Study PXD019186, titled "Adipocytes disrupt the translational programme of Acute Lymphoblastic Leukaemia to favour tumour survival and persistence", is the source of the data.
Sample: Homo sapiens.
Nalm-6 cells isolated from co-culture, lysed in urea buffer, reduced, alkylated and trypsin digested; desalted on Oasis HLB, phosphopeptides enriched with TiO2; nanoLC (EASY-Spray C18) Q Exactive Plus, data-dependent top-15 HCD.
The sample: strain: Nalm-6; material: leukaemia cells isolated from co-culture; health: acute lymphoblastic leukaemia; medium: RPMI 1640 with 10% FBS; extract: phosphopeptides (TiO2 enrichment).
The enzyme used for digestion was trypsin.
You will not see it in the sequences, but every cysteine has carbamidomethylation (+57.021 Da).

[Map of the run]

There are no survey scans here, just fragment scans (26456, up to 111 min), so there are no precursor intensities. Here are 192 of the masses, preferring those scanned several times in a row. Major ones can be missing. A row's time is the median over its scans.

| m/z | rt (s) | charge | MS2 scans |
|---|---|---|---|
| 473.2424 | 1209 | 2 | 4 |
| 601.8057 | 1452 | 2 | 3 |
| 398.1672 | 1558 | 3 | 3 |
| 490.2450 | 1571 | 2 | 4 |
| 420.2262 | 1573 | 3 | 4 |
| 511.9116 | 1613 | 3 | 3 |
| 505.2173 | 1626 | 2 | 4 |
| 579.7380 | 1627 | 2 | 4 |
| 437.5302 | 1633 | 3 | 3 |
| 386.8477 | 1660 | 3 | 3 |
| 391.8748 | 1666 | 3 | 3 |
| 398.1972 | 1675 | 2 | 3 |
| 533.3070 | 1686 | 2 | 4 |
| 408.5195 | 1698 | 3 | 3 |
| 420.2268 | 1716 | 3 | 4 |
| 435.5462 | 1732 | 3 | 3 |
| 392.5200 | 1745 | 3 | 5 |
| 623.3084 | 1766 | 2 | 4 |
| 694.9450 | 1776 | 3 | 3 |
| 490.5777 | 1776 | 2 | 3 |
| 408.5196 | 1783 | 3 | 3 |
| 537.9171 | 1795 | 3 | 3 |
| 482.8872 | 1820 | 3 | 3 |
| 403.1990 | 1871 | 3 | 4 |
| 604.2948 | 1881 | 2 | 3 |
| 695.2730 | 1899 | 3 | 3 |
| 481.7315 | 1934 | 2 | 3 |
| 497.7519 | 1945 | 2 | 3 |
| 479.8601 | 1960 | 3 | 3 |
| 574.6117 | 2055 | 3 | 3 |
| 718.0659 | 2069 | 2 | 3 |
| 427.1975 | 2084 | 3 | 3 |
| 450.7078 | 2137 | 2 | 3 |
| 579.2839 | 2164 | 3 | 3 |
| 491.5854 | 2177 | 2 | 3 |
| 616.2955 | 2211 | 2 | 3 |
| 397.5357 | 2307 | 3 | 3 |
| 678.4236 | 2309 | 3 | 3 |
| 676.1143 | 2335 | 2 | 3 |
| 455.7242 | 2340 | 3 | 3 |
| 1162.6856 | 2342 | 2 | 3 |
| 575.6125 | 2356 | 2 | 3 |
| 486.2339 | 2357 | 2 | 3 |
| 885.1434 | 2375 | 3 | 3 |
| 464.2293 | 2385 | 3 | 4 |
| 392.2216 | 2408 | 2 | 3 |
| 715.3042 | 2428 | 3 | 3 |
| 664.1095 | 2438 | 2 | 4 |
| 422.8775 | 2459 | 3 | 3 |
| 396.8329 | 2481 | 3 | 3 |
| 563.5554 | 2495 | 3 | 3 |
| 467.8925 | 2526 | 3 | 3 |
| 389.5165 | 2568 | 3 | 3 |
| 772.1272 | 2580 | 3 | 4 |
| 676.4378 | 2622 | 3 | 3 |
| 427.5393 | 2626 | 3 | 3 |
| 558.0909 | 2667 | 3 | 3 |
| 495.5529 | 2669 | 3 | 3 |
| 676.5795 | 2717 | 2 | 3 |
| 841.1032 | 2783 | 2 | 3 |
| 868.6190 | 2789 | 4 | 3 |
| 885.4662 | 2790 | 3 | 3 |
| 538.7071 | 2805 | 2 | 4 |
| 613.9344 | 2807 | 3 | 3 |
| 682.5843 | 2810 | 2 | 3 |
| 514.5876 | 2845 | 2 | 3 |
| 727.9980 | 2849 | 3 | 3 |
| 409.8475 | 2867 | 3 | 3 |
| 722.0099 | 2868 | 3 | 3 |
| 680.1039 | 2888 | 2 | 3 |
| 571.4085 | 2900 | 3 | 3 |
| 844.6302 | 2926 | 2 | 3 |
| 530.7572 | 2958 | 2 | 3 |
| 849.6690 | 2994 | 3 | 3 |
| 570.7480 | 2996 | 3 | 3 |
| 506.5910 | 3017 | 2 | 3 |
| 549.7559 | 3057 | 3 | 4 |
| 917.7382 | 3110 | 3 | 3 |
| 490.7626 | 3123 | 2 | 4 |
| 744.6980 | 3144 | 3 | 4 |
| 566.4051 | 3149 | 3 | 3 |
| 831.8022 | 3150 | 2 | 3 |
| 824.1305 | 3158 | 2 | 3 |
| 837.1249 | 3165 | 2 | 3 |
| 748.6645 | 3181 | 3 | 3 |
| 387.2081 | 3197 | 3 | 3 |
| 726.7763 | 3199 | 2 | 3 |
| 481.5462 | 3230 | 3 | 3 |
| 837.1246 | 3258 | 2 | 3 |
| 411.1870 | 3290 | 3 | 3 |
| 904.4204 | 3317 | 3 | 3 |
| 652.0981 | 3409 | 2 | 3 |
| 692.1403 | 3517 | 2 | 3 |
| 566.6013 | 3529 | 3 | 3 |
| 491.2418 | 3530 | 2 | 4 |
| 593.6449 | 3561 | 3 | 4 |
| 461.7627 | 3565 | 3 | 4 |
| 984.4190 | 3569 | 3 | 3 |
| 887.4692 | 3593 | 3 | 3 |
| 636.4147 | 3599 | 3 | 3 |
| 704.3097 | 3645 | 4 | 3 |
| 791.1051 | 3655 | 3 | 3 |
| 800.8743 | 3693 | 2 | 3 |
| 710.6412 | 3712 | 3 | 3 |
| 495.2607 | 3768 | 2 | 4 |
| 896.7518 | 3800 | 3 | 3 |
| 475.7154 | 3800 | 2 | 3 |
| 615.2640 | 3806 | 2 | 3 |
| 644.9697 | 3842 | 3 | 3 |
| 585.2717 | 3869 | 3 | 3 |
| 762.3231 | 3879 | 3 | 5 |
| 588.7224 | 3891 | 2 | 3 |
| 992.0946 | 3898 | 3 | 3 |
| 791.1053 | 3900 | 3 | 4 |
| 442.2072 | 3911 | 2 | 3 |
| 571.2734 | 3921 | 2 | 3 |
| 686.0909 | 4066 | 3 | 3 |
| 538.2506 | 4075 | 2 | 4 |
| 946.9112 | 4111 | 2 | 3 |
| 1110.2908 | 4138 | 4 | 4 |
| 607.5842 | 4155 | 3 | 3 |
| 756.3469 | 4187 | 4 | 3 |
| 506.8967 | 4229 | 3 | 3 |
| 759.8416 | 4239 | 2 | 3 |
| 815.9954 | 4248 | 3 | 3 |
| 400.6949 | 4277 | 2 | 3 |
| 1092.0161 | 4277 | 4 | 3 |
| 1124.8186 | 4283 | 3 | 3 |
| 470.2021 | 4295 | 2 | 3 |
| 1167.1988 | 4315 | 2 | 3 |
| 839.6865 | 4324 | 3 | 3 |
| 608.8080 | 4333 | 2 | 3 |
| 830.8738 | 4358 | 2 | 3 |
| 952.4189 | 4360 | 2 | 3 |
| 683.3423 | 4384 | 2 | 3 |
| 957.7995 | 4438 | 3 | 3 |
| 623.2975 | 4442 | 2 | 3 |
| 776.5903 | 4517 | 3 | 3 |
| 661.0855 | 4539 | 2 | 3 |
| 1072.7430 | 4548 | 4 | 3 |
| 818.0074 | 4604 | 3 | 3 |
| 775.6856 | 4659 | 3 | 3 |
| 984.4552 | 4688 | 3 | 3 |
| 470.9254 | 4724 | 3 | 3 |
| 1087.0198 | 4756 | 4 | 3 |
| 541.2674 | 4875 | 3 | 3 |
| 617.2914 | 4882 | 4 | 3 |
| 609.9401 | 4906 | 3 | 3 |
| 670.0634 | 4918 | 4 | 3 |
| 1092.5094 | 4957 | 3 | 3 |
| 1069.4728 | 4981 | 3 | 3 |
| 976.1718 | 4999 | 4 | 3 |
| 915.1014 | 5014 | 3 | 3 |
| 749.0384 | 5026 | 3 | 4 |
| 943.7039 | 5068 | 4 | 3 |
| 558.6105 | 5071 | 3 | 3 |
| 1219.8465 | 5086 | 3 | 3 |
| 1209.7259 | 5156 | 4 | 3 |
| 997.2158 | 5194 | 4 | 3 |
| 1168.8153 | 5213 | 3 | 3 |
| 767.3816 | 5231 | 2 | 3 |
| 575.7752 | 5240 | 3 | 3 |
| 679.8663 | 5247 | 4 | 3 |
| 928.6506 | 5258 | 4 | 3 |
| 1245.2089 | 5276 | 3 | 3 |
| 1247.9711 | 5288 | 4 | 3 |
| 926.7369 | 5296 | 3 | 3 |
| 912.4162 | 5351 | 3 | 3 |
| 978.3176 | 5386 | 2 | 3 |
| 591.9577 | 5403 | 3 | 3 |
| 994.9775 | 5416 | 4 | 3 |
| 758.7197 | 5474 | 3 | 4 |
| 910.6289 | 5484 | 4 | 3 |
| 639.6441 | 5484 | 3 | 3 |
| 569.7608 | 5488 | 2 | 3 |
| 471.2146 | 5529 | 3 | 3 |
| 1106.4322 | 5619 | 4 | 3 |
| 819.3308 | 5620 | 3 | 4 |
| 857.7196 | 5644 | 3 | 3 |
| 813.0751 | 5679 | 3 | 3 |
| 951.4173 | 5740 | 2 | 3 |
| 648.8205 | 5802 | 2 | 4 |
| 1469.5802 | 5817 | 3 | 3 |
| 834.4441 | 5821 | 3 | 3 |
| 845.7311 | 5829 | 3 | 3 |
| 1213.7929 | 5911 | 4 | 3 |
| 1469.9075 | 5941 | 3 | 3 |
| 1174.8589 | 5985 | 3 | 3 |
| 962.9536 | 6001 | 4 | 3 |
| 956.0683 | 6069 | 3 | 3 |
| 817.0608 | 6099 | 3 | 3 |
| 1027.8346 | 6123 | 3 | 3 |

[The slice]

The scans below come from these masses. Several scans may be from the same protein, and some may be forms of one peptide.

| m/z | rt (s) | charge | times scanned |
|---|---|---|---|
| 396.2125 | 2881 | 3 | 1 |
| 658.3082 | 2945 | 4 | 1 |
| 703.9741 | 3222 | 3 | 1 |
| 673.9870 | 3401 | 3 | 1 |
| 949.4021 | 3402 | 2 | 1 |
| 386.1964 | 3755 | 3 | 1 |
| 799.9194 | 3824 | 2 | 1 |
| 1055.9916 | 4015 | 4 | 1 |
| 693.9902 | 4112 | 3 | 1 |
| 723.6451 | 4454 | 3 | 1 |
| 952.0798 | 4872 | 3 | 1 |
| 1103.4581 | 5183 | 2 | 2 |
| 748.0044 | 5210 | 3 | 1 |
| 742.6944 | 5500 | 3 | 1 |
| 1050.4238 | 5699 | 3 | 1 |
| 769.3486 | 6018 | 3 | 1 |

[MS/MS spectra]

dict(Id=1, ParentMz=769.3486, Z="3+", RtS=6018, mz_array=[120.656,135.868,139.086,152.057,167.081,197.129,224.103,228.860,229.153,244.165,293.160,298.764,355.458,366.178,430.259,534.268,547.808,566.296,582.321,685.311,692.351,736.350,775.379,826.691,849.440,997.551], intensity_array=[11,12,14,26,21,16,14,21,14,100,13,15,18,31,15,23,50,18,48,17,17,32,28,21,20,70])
Proposed peptide: IDHLSSS(+79.97)APGS(+79.97)PPDLLESVPK, probability 35%; IDHLSS(+79.97)SAPGS(+79.97)PPDLLESVPK, probability 25%; IDHLSS(+79.97)S(+79.97)APGSPPDLLESVPK, probability 15%; IDHLS(+79.97)SSAPGS(+79.97)PPDLLESVPK, probability 5%
The doubt is over which residue is modified.
Source protein: Roquin-1 (RC3H1, Q5TC82)
Fragment annotation for the leading candidate:
| m/z | ion |
|---|---|
| 244.165 | y2 |
| 430.259 | y4 |
| 997.551 | y9 |
| 547.808 | y10^2 |
| 366.178 | b3 |
| 566.296 | b5 |
| 582.321 | y11-98^2 |
| 197.129 | internal-VP |

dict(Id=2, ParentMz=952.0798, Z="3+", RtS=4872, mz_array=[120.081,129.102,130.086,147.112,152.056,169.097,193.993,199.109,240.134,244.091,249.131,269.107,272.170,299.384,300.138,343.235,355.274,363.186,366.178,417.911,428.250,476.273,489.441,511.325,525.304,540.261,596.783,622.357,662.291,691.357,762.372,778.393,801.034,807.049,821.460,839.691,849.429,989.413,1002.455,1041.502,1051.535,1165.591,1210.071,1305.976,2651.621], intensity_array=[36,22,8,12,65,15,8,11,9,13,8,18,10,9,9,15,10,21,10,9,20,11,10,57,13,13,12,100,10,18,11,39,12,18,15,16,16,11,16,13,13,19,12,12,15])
Proposed peptide: ASVNS(+79.97)ETESSFNINENTTASGTGLSEK, probability 25%; AS(+79.97)VNSETESSFNINENTTASGTGLSEK, probability 15%; ASVNSETES(+79.97)SFNINENTTASGTGLSEK, probability 15%; ASVNSET(+79.97)ESSFNINENTTASGTGLSEK, probability 15%
The doubt is over which residue is modified.
Source protein: mRNA cap guanine-N(7) methyltransferase (RNMT, O43148), if the peptide is right
Fragment annotation for the leading candidate:
| m/z | ion |
|---|---|
| 147.112 | y1 |
| 363.186 | y3 |
| 476.273 | y4 |
| 691.357 | y7 |
| 778.393 | y8 |
| 849.429 | y9 |
| 1051.535 | y11 |
| 1165.591 | y12 |
| 129.102 | y1-18 |
| 130.086 | y1-17 |
| 240.134 | b3-18 |
| 120.081 | imm(F) |

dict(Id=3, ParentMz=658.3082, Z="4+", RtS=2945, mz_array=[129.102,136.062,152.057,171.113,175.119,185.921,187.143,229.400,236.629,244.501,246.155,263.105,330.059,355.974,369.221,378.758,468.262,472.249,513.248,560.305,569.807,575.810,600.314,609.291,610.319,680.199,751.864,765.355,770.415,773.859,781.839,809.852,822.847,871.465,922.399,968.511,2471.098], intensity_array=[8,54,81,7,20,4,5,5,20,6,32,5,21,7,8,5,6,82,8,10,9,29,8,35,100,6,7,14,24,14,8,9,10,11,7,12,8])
Proposed peptide: (-17.03)-QKSSPVNNHHS(+79.97)PGQTPTLGQPEAR, probability 50%; (-17.03)-QKSSPVNNHHSPGQT(+79.97)PTLGQPEAR, probability 35%
The doubt is over which residue is modified.
Source protein: Centrosomal protein of 170 kDa (CEP170, Q5SW79) (or a close relative)
Fragment annotation for the leading candidate:
| m/z | ion |
|---|---|
| 175.119 | y1 |
| 246.155 | y2 |
| 472.249 | y4 |
| 236.629 | y4^2 |
| 600.314 | y5 |
| 770.415 | y7 |
| 871.465 | y8 |
| 968.511 | y9 |
| 610.319 | b6 |
| 822.847 | b15-18^2 |
| 922.399 | b17-17^2 |
| 171.113 | internal-LG |

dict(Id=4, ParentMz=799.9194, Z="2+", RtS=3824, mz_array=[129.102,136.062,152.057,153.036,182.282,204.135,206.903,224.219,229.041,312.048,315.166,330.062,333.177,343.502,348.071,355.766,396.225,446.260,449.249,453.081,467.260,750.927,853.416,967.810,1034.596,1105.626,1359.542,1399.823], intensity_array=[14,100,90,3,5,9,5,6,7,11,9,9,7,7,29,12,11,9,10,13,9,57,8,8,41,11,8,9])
Proposed peptide: S(+79.97)PTKAPHLQLIEGK, probability 80%; SPT(+79.97)KAPHLQLIEGK, probability 5%
The doubt is over which residue is modified.
Source protein: Band 4.1-like protein 2 (EPB41L2, O43491)
Fragment annotation for the leading candidate:
| m/z | ion |
|---|---|
| 204.135 | y2 |
| 333.177 | y3 |
| 446.260 | y4 |
| 1034.596 | y9 |
| 1105.626 | y10 |
| 129.102 | y1-18 |
| 315.166 | y3-18 |
| 396.225 | b4-98 |
| 467.260 | b5-98 |
| 750.927 | prec-98^2 |

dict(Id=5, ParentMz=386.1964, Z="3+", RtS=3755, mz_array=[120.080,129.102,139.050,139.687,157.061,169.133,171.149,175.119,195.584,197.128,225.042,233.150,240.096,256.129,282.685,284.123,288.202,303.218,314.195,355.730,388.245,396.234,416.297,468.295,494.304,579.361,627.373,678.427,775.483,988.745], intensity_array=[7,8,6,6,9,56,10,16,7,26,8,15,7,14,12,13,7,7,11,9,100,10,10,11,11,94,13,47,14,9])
Proposed peptide: S(+79.97)DVPVYLKR, probability 99%
Source protein: Centrosomal protein of 170 kDa (CEP170, Q5SW79)
Fragment annotation:
| m/z | ion |
|---|---|
| 175.119 | y1 |
| 416.297 | y3 |
| 579.361 | y4 |
| 678.427 | y5 |
| 775.483 | y6 |
| 388.245 | y6^2 |
| 284.123 | b3-98 |
| 169.133 | internal-VP-28 |
| 197.128 | internal-VP |

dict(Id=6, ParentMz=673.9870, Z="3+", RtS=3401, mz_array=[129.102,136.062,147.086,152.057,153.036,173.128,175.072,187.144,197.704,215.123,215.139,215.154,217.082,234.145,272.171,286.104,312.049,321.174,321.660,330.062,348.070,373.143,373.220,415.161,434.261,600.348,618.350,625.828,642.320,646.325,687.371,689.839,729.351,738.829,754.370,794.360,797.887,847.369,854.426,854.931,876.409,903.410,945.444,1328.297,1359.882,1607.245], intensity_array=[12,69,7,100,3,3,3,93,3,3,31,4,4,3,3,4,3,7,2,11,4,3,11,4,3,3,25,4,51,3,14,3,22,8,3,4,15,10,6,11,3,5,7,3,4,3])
Proposed peptide: TLLSESSSQSSKS(+79.97)PSLSSK, probability 80%; TLLSESSSQSS(+79.97)KSPSLSSK, probability 5%
The doubt is over which residue is modified.
Source protein: Ubiquitin carboxyl-terminal hydrolase 24 (USP24, Q9UPU5)
Fragment annotation for the leading candidate:
| m/z | ion |
|---|---|
| 234.145 | y2 |
| 321.174 | y3 |
| 434.261 | y4 |
| 618.350 | y6 |
| 738.829 | y14^2 |
| 903.410 | y17^2 |
| 215.139 | b2 |
| 129.102 | y1-18 |
| 687.371 | y7-98 |
| 646.325 | y13-98^2 |
| 689.839 | y14-98^2 |
| 754.370 | y15-98^2 |
| 797.887 | y16-98^2 |
| 854.426 | y17-98^2 |
| 187.144 | a2 |
| 854.931 | y17-98^2+i |

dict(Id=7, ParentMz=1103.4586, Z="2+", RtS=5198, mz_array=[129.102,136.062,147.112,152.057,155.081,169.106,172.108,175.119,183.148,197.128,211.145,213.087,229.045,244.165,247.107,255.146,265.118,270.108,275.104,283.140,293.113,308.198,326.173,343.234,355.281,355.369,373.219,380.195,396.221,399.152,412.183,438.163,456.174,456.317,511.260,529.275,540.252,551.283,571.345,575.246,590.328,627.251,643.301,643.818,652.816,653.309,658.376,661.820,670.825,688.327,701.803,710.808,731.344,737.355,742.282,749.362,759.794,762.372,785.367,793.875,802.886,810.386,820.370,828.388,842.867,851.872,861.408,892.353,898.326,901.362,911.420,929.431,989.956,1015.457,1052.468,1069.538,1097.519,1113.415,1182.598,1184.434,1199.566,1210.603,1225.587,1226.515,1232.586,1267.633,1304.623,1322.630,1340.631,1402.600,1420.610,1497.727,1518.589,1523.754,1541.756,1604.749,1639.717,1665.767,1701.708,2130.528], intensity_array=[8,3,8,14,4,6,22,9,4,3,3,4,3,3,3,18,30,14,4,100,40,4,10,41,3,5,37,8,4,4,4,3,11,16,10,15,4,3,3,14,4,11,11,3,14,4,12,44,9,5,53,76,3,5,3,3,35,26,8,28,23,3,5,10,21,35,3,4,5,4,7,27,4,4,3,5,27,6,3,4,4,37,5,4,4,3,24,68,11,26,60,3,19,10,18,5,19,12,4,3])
Proposed peptide: EYIPGQPPLS(+79.97)QSSDSS(+79.97)PTR, probability 45%; EYIPGQPPLSQS(+79.97)SDSS(+79.97)PTR, probability 40%; EYIPGQPPLS(+79.97)QSSDS(+79.97)SPTR, probability 5%; EYIPGQPPLSQS(+79.97)SDS(+79.97)SPTR, probability 5%
The doubt is over which residue is modified.
Source protein: Bifunctional glutamate/proline--tRNA ligase (EPRS1, P07814)
Fragment annotation for the leading candidate:
| m/z | ion |
|---|---|
| 175.119 | y1 |
| 373.219 | y3 |
| 627.251 | y5 |
| 742.282 | y6 |
| 1518.589 | y13 |
| 759.794 | y13^2 |
| 293.113 | b2 |
| 688.327 | b6 |
| 529.275 | y5-98 |
| 898.326 | y8-18 |
| 1113.415 | y10-98 |
| 1226.515 | y11-98 |
| 1420.610 | y13-98 |
| 710.808 | y13-98^2 |
| 851.872 | y16-98^2 |
| 892.353 | y16-17^2 |
| 989.956 | y18-98^2 |
| 275.104 | b2-18 |
| 265.118 | a2 |
| 283.140 | internal-PGQ |
| 308.198 | internal-PPL |
| 380.195 | internal-PGQP |
| 396.221 | internal-IPGQ |
| 590.328 | internal-PGQPPL |

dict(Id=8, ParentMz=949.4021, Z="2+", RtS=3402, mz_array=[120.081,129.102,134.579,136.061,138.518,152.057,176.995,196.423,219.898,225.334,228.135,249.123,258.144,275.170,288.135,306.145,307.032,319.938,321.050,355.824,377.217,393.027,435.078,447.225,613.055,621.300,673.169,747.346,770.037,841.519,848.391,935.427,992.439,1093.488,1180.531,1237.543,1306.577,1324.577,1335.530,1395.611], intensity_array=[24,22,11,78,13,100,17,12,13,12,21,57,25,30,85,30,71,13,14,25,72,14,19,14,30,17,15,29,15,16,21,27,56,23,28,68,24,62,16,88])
Proposed peptide: FTGVASGSTGSTGS(+79.97)CSVGAK, probability 85%; FTGVASGSTGSTGSCS(+79.97)VGAK, probability 5%; FTGVASGSTGST(+79.97)GSCSVGAK, probability 5%
The doubt is over which residue is modified.
Source protein: Serine/threonine-protein kinase tousled-like 1 (TLK1, Q9UKI8)
Fragment annotation for the leading candidate:
| m/z | ion |
|---|---|
| 275.170 | y3 |
| 621.300 | y6 |
| 1335.530 | y14 |
| 249.123 | b2 |
| 306.145 | b3 |
| 129.102 | y1-18 |
| 258.144 | y3-17 |
| 747.346 | y8-98 |
| 848.391 | y9-98 |
| 935.427 | y10-98 |
| 992.439 | y11-98 |
| 1093.488 | y12-98 |
| 1180.531 | y13-98 |
| 1237.543 | y14-98 |
| 1324.577 | y15-98 |
| 1395.611 | y16-98 |
| 288.135 | b3-18 |
| 228.135 | internal-GVA |
| 120.081 | imm(F) |

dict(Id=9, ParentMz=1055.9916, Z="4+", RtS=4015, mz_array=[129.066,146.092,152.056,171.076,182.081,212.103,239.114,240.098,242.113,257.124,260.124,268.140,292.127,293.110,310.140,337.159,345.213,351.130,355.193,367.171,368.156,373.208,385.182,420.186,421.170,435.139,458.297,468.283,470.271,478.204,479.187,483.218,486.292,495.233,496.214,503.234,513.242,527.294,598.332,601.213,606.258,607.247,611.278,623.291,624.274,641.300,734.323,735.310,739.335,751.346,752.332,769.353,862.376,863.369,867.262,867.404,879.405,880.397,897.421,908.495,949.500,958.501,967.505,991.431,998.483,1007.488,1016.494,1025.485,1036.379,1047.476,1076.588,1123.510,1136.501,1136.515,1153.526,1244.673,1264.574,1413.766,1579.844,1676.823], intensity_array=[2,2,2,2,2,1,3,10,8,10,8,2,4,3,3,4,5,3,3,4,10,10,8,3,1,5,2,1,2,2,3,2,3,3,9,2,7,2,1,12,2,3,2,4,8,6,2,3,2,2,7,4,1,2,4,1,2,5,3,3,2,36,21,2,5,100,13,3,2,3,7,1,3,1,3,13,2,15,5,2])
Proposed peptide: QQQQQQQQQQEYQELFRHM(+15.99)NQGDAGSLAPSLGGQSMT, probability 30%; QQQQQQQQQQEYQELFRHMNQGDAGSLAPSLGGQSM(+15.99)T, probability 30%
The doubt is over which residue is modified.
Source protein: Serine/threonine-protein kinase SIK3 (SIK3, Q9Y2K2), if the peptide is right
Fragment annotation for the leading candidate:
| m/z | ion |
|---|---|
| 257.124 | b2 |
| 385.182 | b3 |
| 513.242 | b4 |
| 641.300 | b5 |
| 769.353 | b6 |
| 897.421 | b7 |
| 1025.485 | b8 |
| 1153.526 | b9 |
| 239.114 | b2-18 |
| 240.098 | b2-17 |
| 367.171 | b3-18 |
| 368.156 | b3-17 |
| 495.233 | b4-18 |
| 496.214 | b4-17 |
| 623.291 | b5-18 |
| 624.274 | b5-17 |
| 751.346 | b6-18 |
| 752.332 | b6-17 |
| 879.405 | b7-18 |
| 880.397 | b7-17 |
| 1136.515 | b9-17 |
| 1264.574 | b10-17 |
| 421.170 | internal-QEY |

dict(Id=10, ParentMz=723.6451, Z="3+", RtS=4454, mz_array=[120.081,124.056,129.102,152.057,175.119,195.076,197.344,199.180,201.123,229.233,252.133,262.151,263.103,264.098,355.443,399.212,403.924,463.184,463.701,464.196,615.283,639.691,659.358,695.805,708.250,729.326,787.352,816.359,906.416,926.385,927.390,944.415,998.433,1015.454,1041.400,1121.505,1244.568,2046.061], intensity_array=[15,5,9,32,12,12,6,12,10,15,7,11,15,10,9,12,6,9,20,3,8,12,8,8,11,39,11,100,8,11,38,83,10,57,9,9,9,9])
Proposed peptide: NPS(+79.97)TVEAFDLAQSNSEHSR, probability 60%; NPST(+79.97)VEAFDLAQSNSEHSR, probability 35%
The doubt is over which residue is modified.
Source protein: Phosphoribosylformylglycinamidine synthase (PFAS, O15067)
Fragment annotation for the leading candidate:
| m/z | ion |
|---|---|
| 175.119 | y1 |
| 262.151 | y2 |
| 399.212 | y3 |
| 615.283 | y5 |
| 729.326 | y6 |
| 816.359 | y7 |
| 944.415 | y8 |
| 1015.454 | y9 |
| 1041.400 | b9 |
| 927.390 | y8-17 |
| 464.196 | y8-17^2 |
| 998.433 | y9-17 |
| 787.352 | y14-17^2 |
| 195.076 | b2-17 |
| 201.123 | internal-TV |
| 263.103 | internal-FD |
| 463.184 | internal-EAFD |
| 120.081 | imm(F) |

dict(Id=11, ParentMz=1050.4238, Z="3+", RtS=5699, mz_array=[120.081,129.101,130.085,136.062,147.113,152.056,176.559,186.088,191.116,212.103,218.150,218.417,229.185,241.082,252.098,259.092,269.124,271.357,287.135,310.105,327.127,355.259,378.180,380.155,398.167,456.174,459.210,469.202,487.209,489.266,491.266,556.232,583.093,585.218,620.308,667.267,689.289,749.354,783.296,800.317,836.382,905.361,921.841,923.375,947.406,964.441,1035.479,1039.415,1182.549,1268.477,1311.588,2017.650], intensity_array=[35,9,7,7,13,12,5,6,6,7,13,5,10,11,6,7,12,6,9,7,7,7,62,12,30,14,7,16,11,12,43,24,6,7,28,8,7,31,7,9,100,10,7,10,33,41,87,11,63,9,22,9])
Proposed peptide: EGTQASEGYFSQS(+79.97)QEEEFAQSEELCAK, probability 50%; EGTQASEGYFS(+79.97)QSQEEEFAQSEELCAK, probability 45%
The doubt is over which residue is modified.
Source protein: Drebrin (DBN1, Q16643)
Fragment annotation for the leading candidate:
| m/z | ion |
|---|---|
| 147.113 | y1 |
| 218.150 | y2 |
| 378.180 | y3 |
| 491.266 | y4 |
| 620.308 | y5 |
| 749.354 | y6 |
| 836.382 | y7 |
| 964.441 | y8 |
| 1035.479 | y9 |
| 1182.549 | y10 |
| 1311.588 | y11 |
| 923.375 | b9 |
| 129.101 | y1-18 |
| 130.085 | y1-17 |
| 947.406 | y8-17 |
| 398.167 | b4-18 |
| 469.202 | b5-18 |
| 556.232 | b6-18 |
| 905.361 | b9-18 |
| 241.082 | internal-EE-18 |
| 259.092 | internal-EE |
| 269.124 | internal-GTQ-18 |
| 287.135 | internal-GTQ |
| 459.210 | internal-SEEL |
| 120.081 | imm(F) |

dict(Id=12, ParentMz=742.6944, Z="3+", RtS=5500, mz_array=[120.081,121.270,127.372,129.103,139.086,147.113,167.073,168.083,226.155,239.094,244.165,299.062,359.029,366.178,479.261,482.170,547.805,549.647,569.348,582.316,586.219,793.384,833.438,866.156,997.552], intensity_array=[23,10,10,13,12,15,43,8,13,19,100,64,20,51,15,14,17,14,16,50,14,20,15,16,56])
Proposed peptide: IDHLSSSAPGS(+79.97)PPDLLESVPK, probability 35%; IDHLSSS(+79.97)APGSPPDLLESVPK, probability 35%; IDHLSS(+79.97)SAPGSPPDLLESVPK, probability 15%; IDHLS(+79.97)SSAPGSPPDLLESVPK, probability 10%
The doubt is over which residue is modified.
Source protein: Roquin-1 (RC3H1, Q5TC82)
Fragment annotation for the leading candidate:
| m/z | ion |
|---|---|
| 147.113 | y1 |
| 244.165 | y2 |
| 997.552 | y9 |
| 547.805 | y10^2 |
| 366.178 | b3 |
| 479.261 | b4 |
| 129.103 | y1-18 |
| 226.155 | y2-18 |
| 582.316 | y11-98^2 |
| 793.384 | b8-18 |

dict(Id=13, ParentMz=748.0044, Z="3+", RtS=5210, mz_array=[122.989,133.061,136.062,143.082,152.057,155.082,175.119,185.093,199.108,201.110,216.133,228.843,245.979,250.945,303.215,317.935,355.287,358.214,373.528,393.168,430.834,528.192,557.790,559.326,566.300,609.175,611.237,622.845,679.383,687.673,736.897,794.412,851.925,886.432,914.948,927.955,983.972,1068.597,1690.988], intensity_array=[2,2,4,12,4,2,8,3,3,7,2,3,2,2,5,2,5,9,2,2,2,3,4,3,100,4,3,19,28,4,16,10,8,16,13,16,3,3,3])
Proposed peptide: AAETS(+79.97)DDDLIPFGDRPTVSR, probability 95%; AAET(+79.97)SDDDLIPFGDRPTVSR, probability 5%
The doubt is over which residue is modified.
Source protein: Roquin-1 (RC3H1, Q5TC82)
Fragment annotation for the leading candidate:
| m/z | ion |
|---|---|
| 175.119 | y1 |
| 559.326 | y5 |
| 358.214 | y6^2 |
| 566.300 | y10^2 |
| 622.845 | y11^2 |
| 679.383 | y12^2 |
| 736.897 | y13^2 |
| 794.412 | y14^2 |
| 851.925 | y15^2 |
| 143.082 | b2 |
| 557.790 | y10-17^2 |
| 886.432 | y16-98^2 |
| 199.108 | internal-PT |

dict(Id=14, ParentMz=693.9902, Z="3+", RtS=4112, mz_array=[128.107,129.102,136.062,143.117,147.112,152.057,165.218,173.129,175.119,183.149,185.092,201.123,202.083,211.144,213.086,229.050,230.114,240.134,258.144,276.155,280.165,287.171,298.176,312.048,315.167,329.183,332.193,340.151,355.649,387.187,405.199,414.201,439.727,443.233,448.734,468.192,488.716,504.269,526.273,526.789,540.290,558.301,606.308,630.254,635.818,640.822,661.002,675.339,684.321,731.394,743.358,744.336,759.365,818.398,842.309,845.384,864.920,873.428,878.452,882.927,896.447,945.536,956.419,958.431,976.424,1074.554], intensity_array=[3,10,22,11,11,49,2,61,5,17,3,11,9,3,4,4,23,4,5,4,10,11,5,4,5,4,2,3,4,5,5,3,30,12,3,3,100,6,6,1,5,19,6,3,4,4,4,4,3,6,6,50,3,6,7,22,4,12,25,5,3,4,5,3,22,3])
Proposed peptide: SLQTQGSS(+79.97)HETLNIVEEK, probability 60%; SLQT(+79.97)QGSSHETLNIVEEK, probability 25%; SLQTQGS(+79.97)SHETLNIVEEK, probability 10%
The doubt is over which residue is modified.
Source protein: Band 4.1-like protein 2 (EPB41L2, O43491)
Fragment annotation for the leading candidate:
| m/z | ion |
|---|---|
| 147.112 | y1 |
| 276.155 | y2 |
| 405.199 | y3 |
| 504.269 | y4 |
| 731.394 | y6 |
| 945.536 | y8 |
| 1074.554 | y9 |
| 606.308 | y10^2 |
| 201.123 | b2 |
| 329.183 | b3 |
| 129.102 | y1-18 |
| 258.144 | y2-18 |
| 387.187 | y3-18 |
| 640.822 | y11-98^2 |
| 684.321 | b7-18 |
| 958.431 | b17-18^2 |
| 173.129 | a2 |

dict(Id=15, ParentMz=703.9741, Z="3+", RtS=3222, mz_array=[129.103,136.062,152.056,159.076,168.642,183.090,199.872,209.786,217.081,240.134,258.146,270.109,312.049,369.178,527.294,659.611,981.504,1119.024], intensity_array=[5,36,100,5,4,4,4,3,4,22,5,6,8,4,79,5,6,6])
Proposed peptide: no peptide assigned

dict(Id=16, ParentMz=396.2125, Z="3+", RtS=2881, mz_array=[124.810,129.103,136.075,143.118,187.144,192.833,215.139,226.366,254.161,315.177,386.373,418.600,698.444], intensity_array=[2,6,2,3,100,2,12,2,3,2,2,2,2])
Proposed peptide: no confident match

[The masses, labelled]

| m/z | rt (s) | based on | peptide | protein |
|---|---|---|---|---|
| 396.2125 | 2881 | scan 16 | unknown | - |
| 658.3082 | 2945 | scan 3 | (-17.03)-QKSSPVNNHHS(+79.97)PGQTPTLGQPEAR (site uncertain) | CEP170 (or a close relative) |
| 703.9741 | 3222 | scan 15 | unknown | - |
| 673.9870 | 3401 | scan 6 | TLLSESSSQSSKS(+79.97)PSLSSK (site uncertain) | USP24 |
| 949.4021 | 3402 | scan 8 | FTGVASGSTGSTGS(+79.97)CSVGAK (site uncertain) | TLK1 |
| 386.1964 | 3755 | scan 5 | S(+79.97)DVPVYLKR | CEP170 |
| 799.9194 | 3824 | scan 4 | S(+79.97)PTKAPHLQLIEGK (site uncertain) | EPB41L2 |
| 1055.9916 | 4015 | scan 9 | QQQQQQQQQQEYQELFRHM(+15.99)NQGDAGSLAPSLGGQSMT (only a guess) | SIK3, if the peptide is right |
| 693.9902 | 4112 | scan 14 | SLQTQGSS(+79.97)HETLNIVEEK (site uncertain) | EPB41L2 |
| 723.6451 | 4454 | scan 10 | NPS(+79.97)TVEAFDLAQSNSEHSR (site uncertain) | PFAS |
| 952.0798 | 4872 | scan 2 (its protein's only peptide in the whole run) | ASVNS(+79.97)ETESSFNINENTTASGTGLSEK (only a guess) | RNMT, if the peptide is right (rests on one peptide) |
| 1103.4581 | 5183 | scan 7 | EYIPGQPPLS(+79.97)QSSDSS(+79.97)PTR (site uncertain) | EPRS1 |
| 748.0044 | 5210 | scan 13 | AAETS(+79.97)DDDLIPFGDRPTVSR (site uncertain) | RC3H1 |
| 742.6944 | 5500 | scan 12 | IDHLSSSAPGS(+79.97)PPDLLESVPK (site uncertain) | RC3H1 |
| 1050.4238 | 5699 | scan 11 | EGTQASEGYFSQS(+79.97)QEEEFAQSEELCAK (site uncertain) | DBN1 |
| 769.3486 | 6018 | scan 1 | IDHLSSS(+79.97)APGS(+79.97)PPDLLESVPK (site uncertain) | RC3H1 |

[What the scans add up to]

- Scans 1, 12 and 13: 2 peptides of Roquin-1 (RC3H1, Q5TC82). These scans cover residues 525-545 and 859-878 of its 1133 residues.
- Scans 3 and 5: 2 peptides of Centrosomal protein of 170 kDa (CEP170, Q5SW79). These scans cover residues 359-367 and 1519-1542 of its 1584 residues. 1 of the peptides could also come from a close relative.
- Scans 4 and 14: 2 peptides of Band 4.1-like protein 2 (EPB41L2, O43491). These scans cover residues 598-611 and 676-693 of its 1005 residues.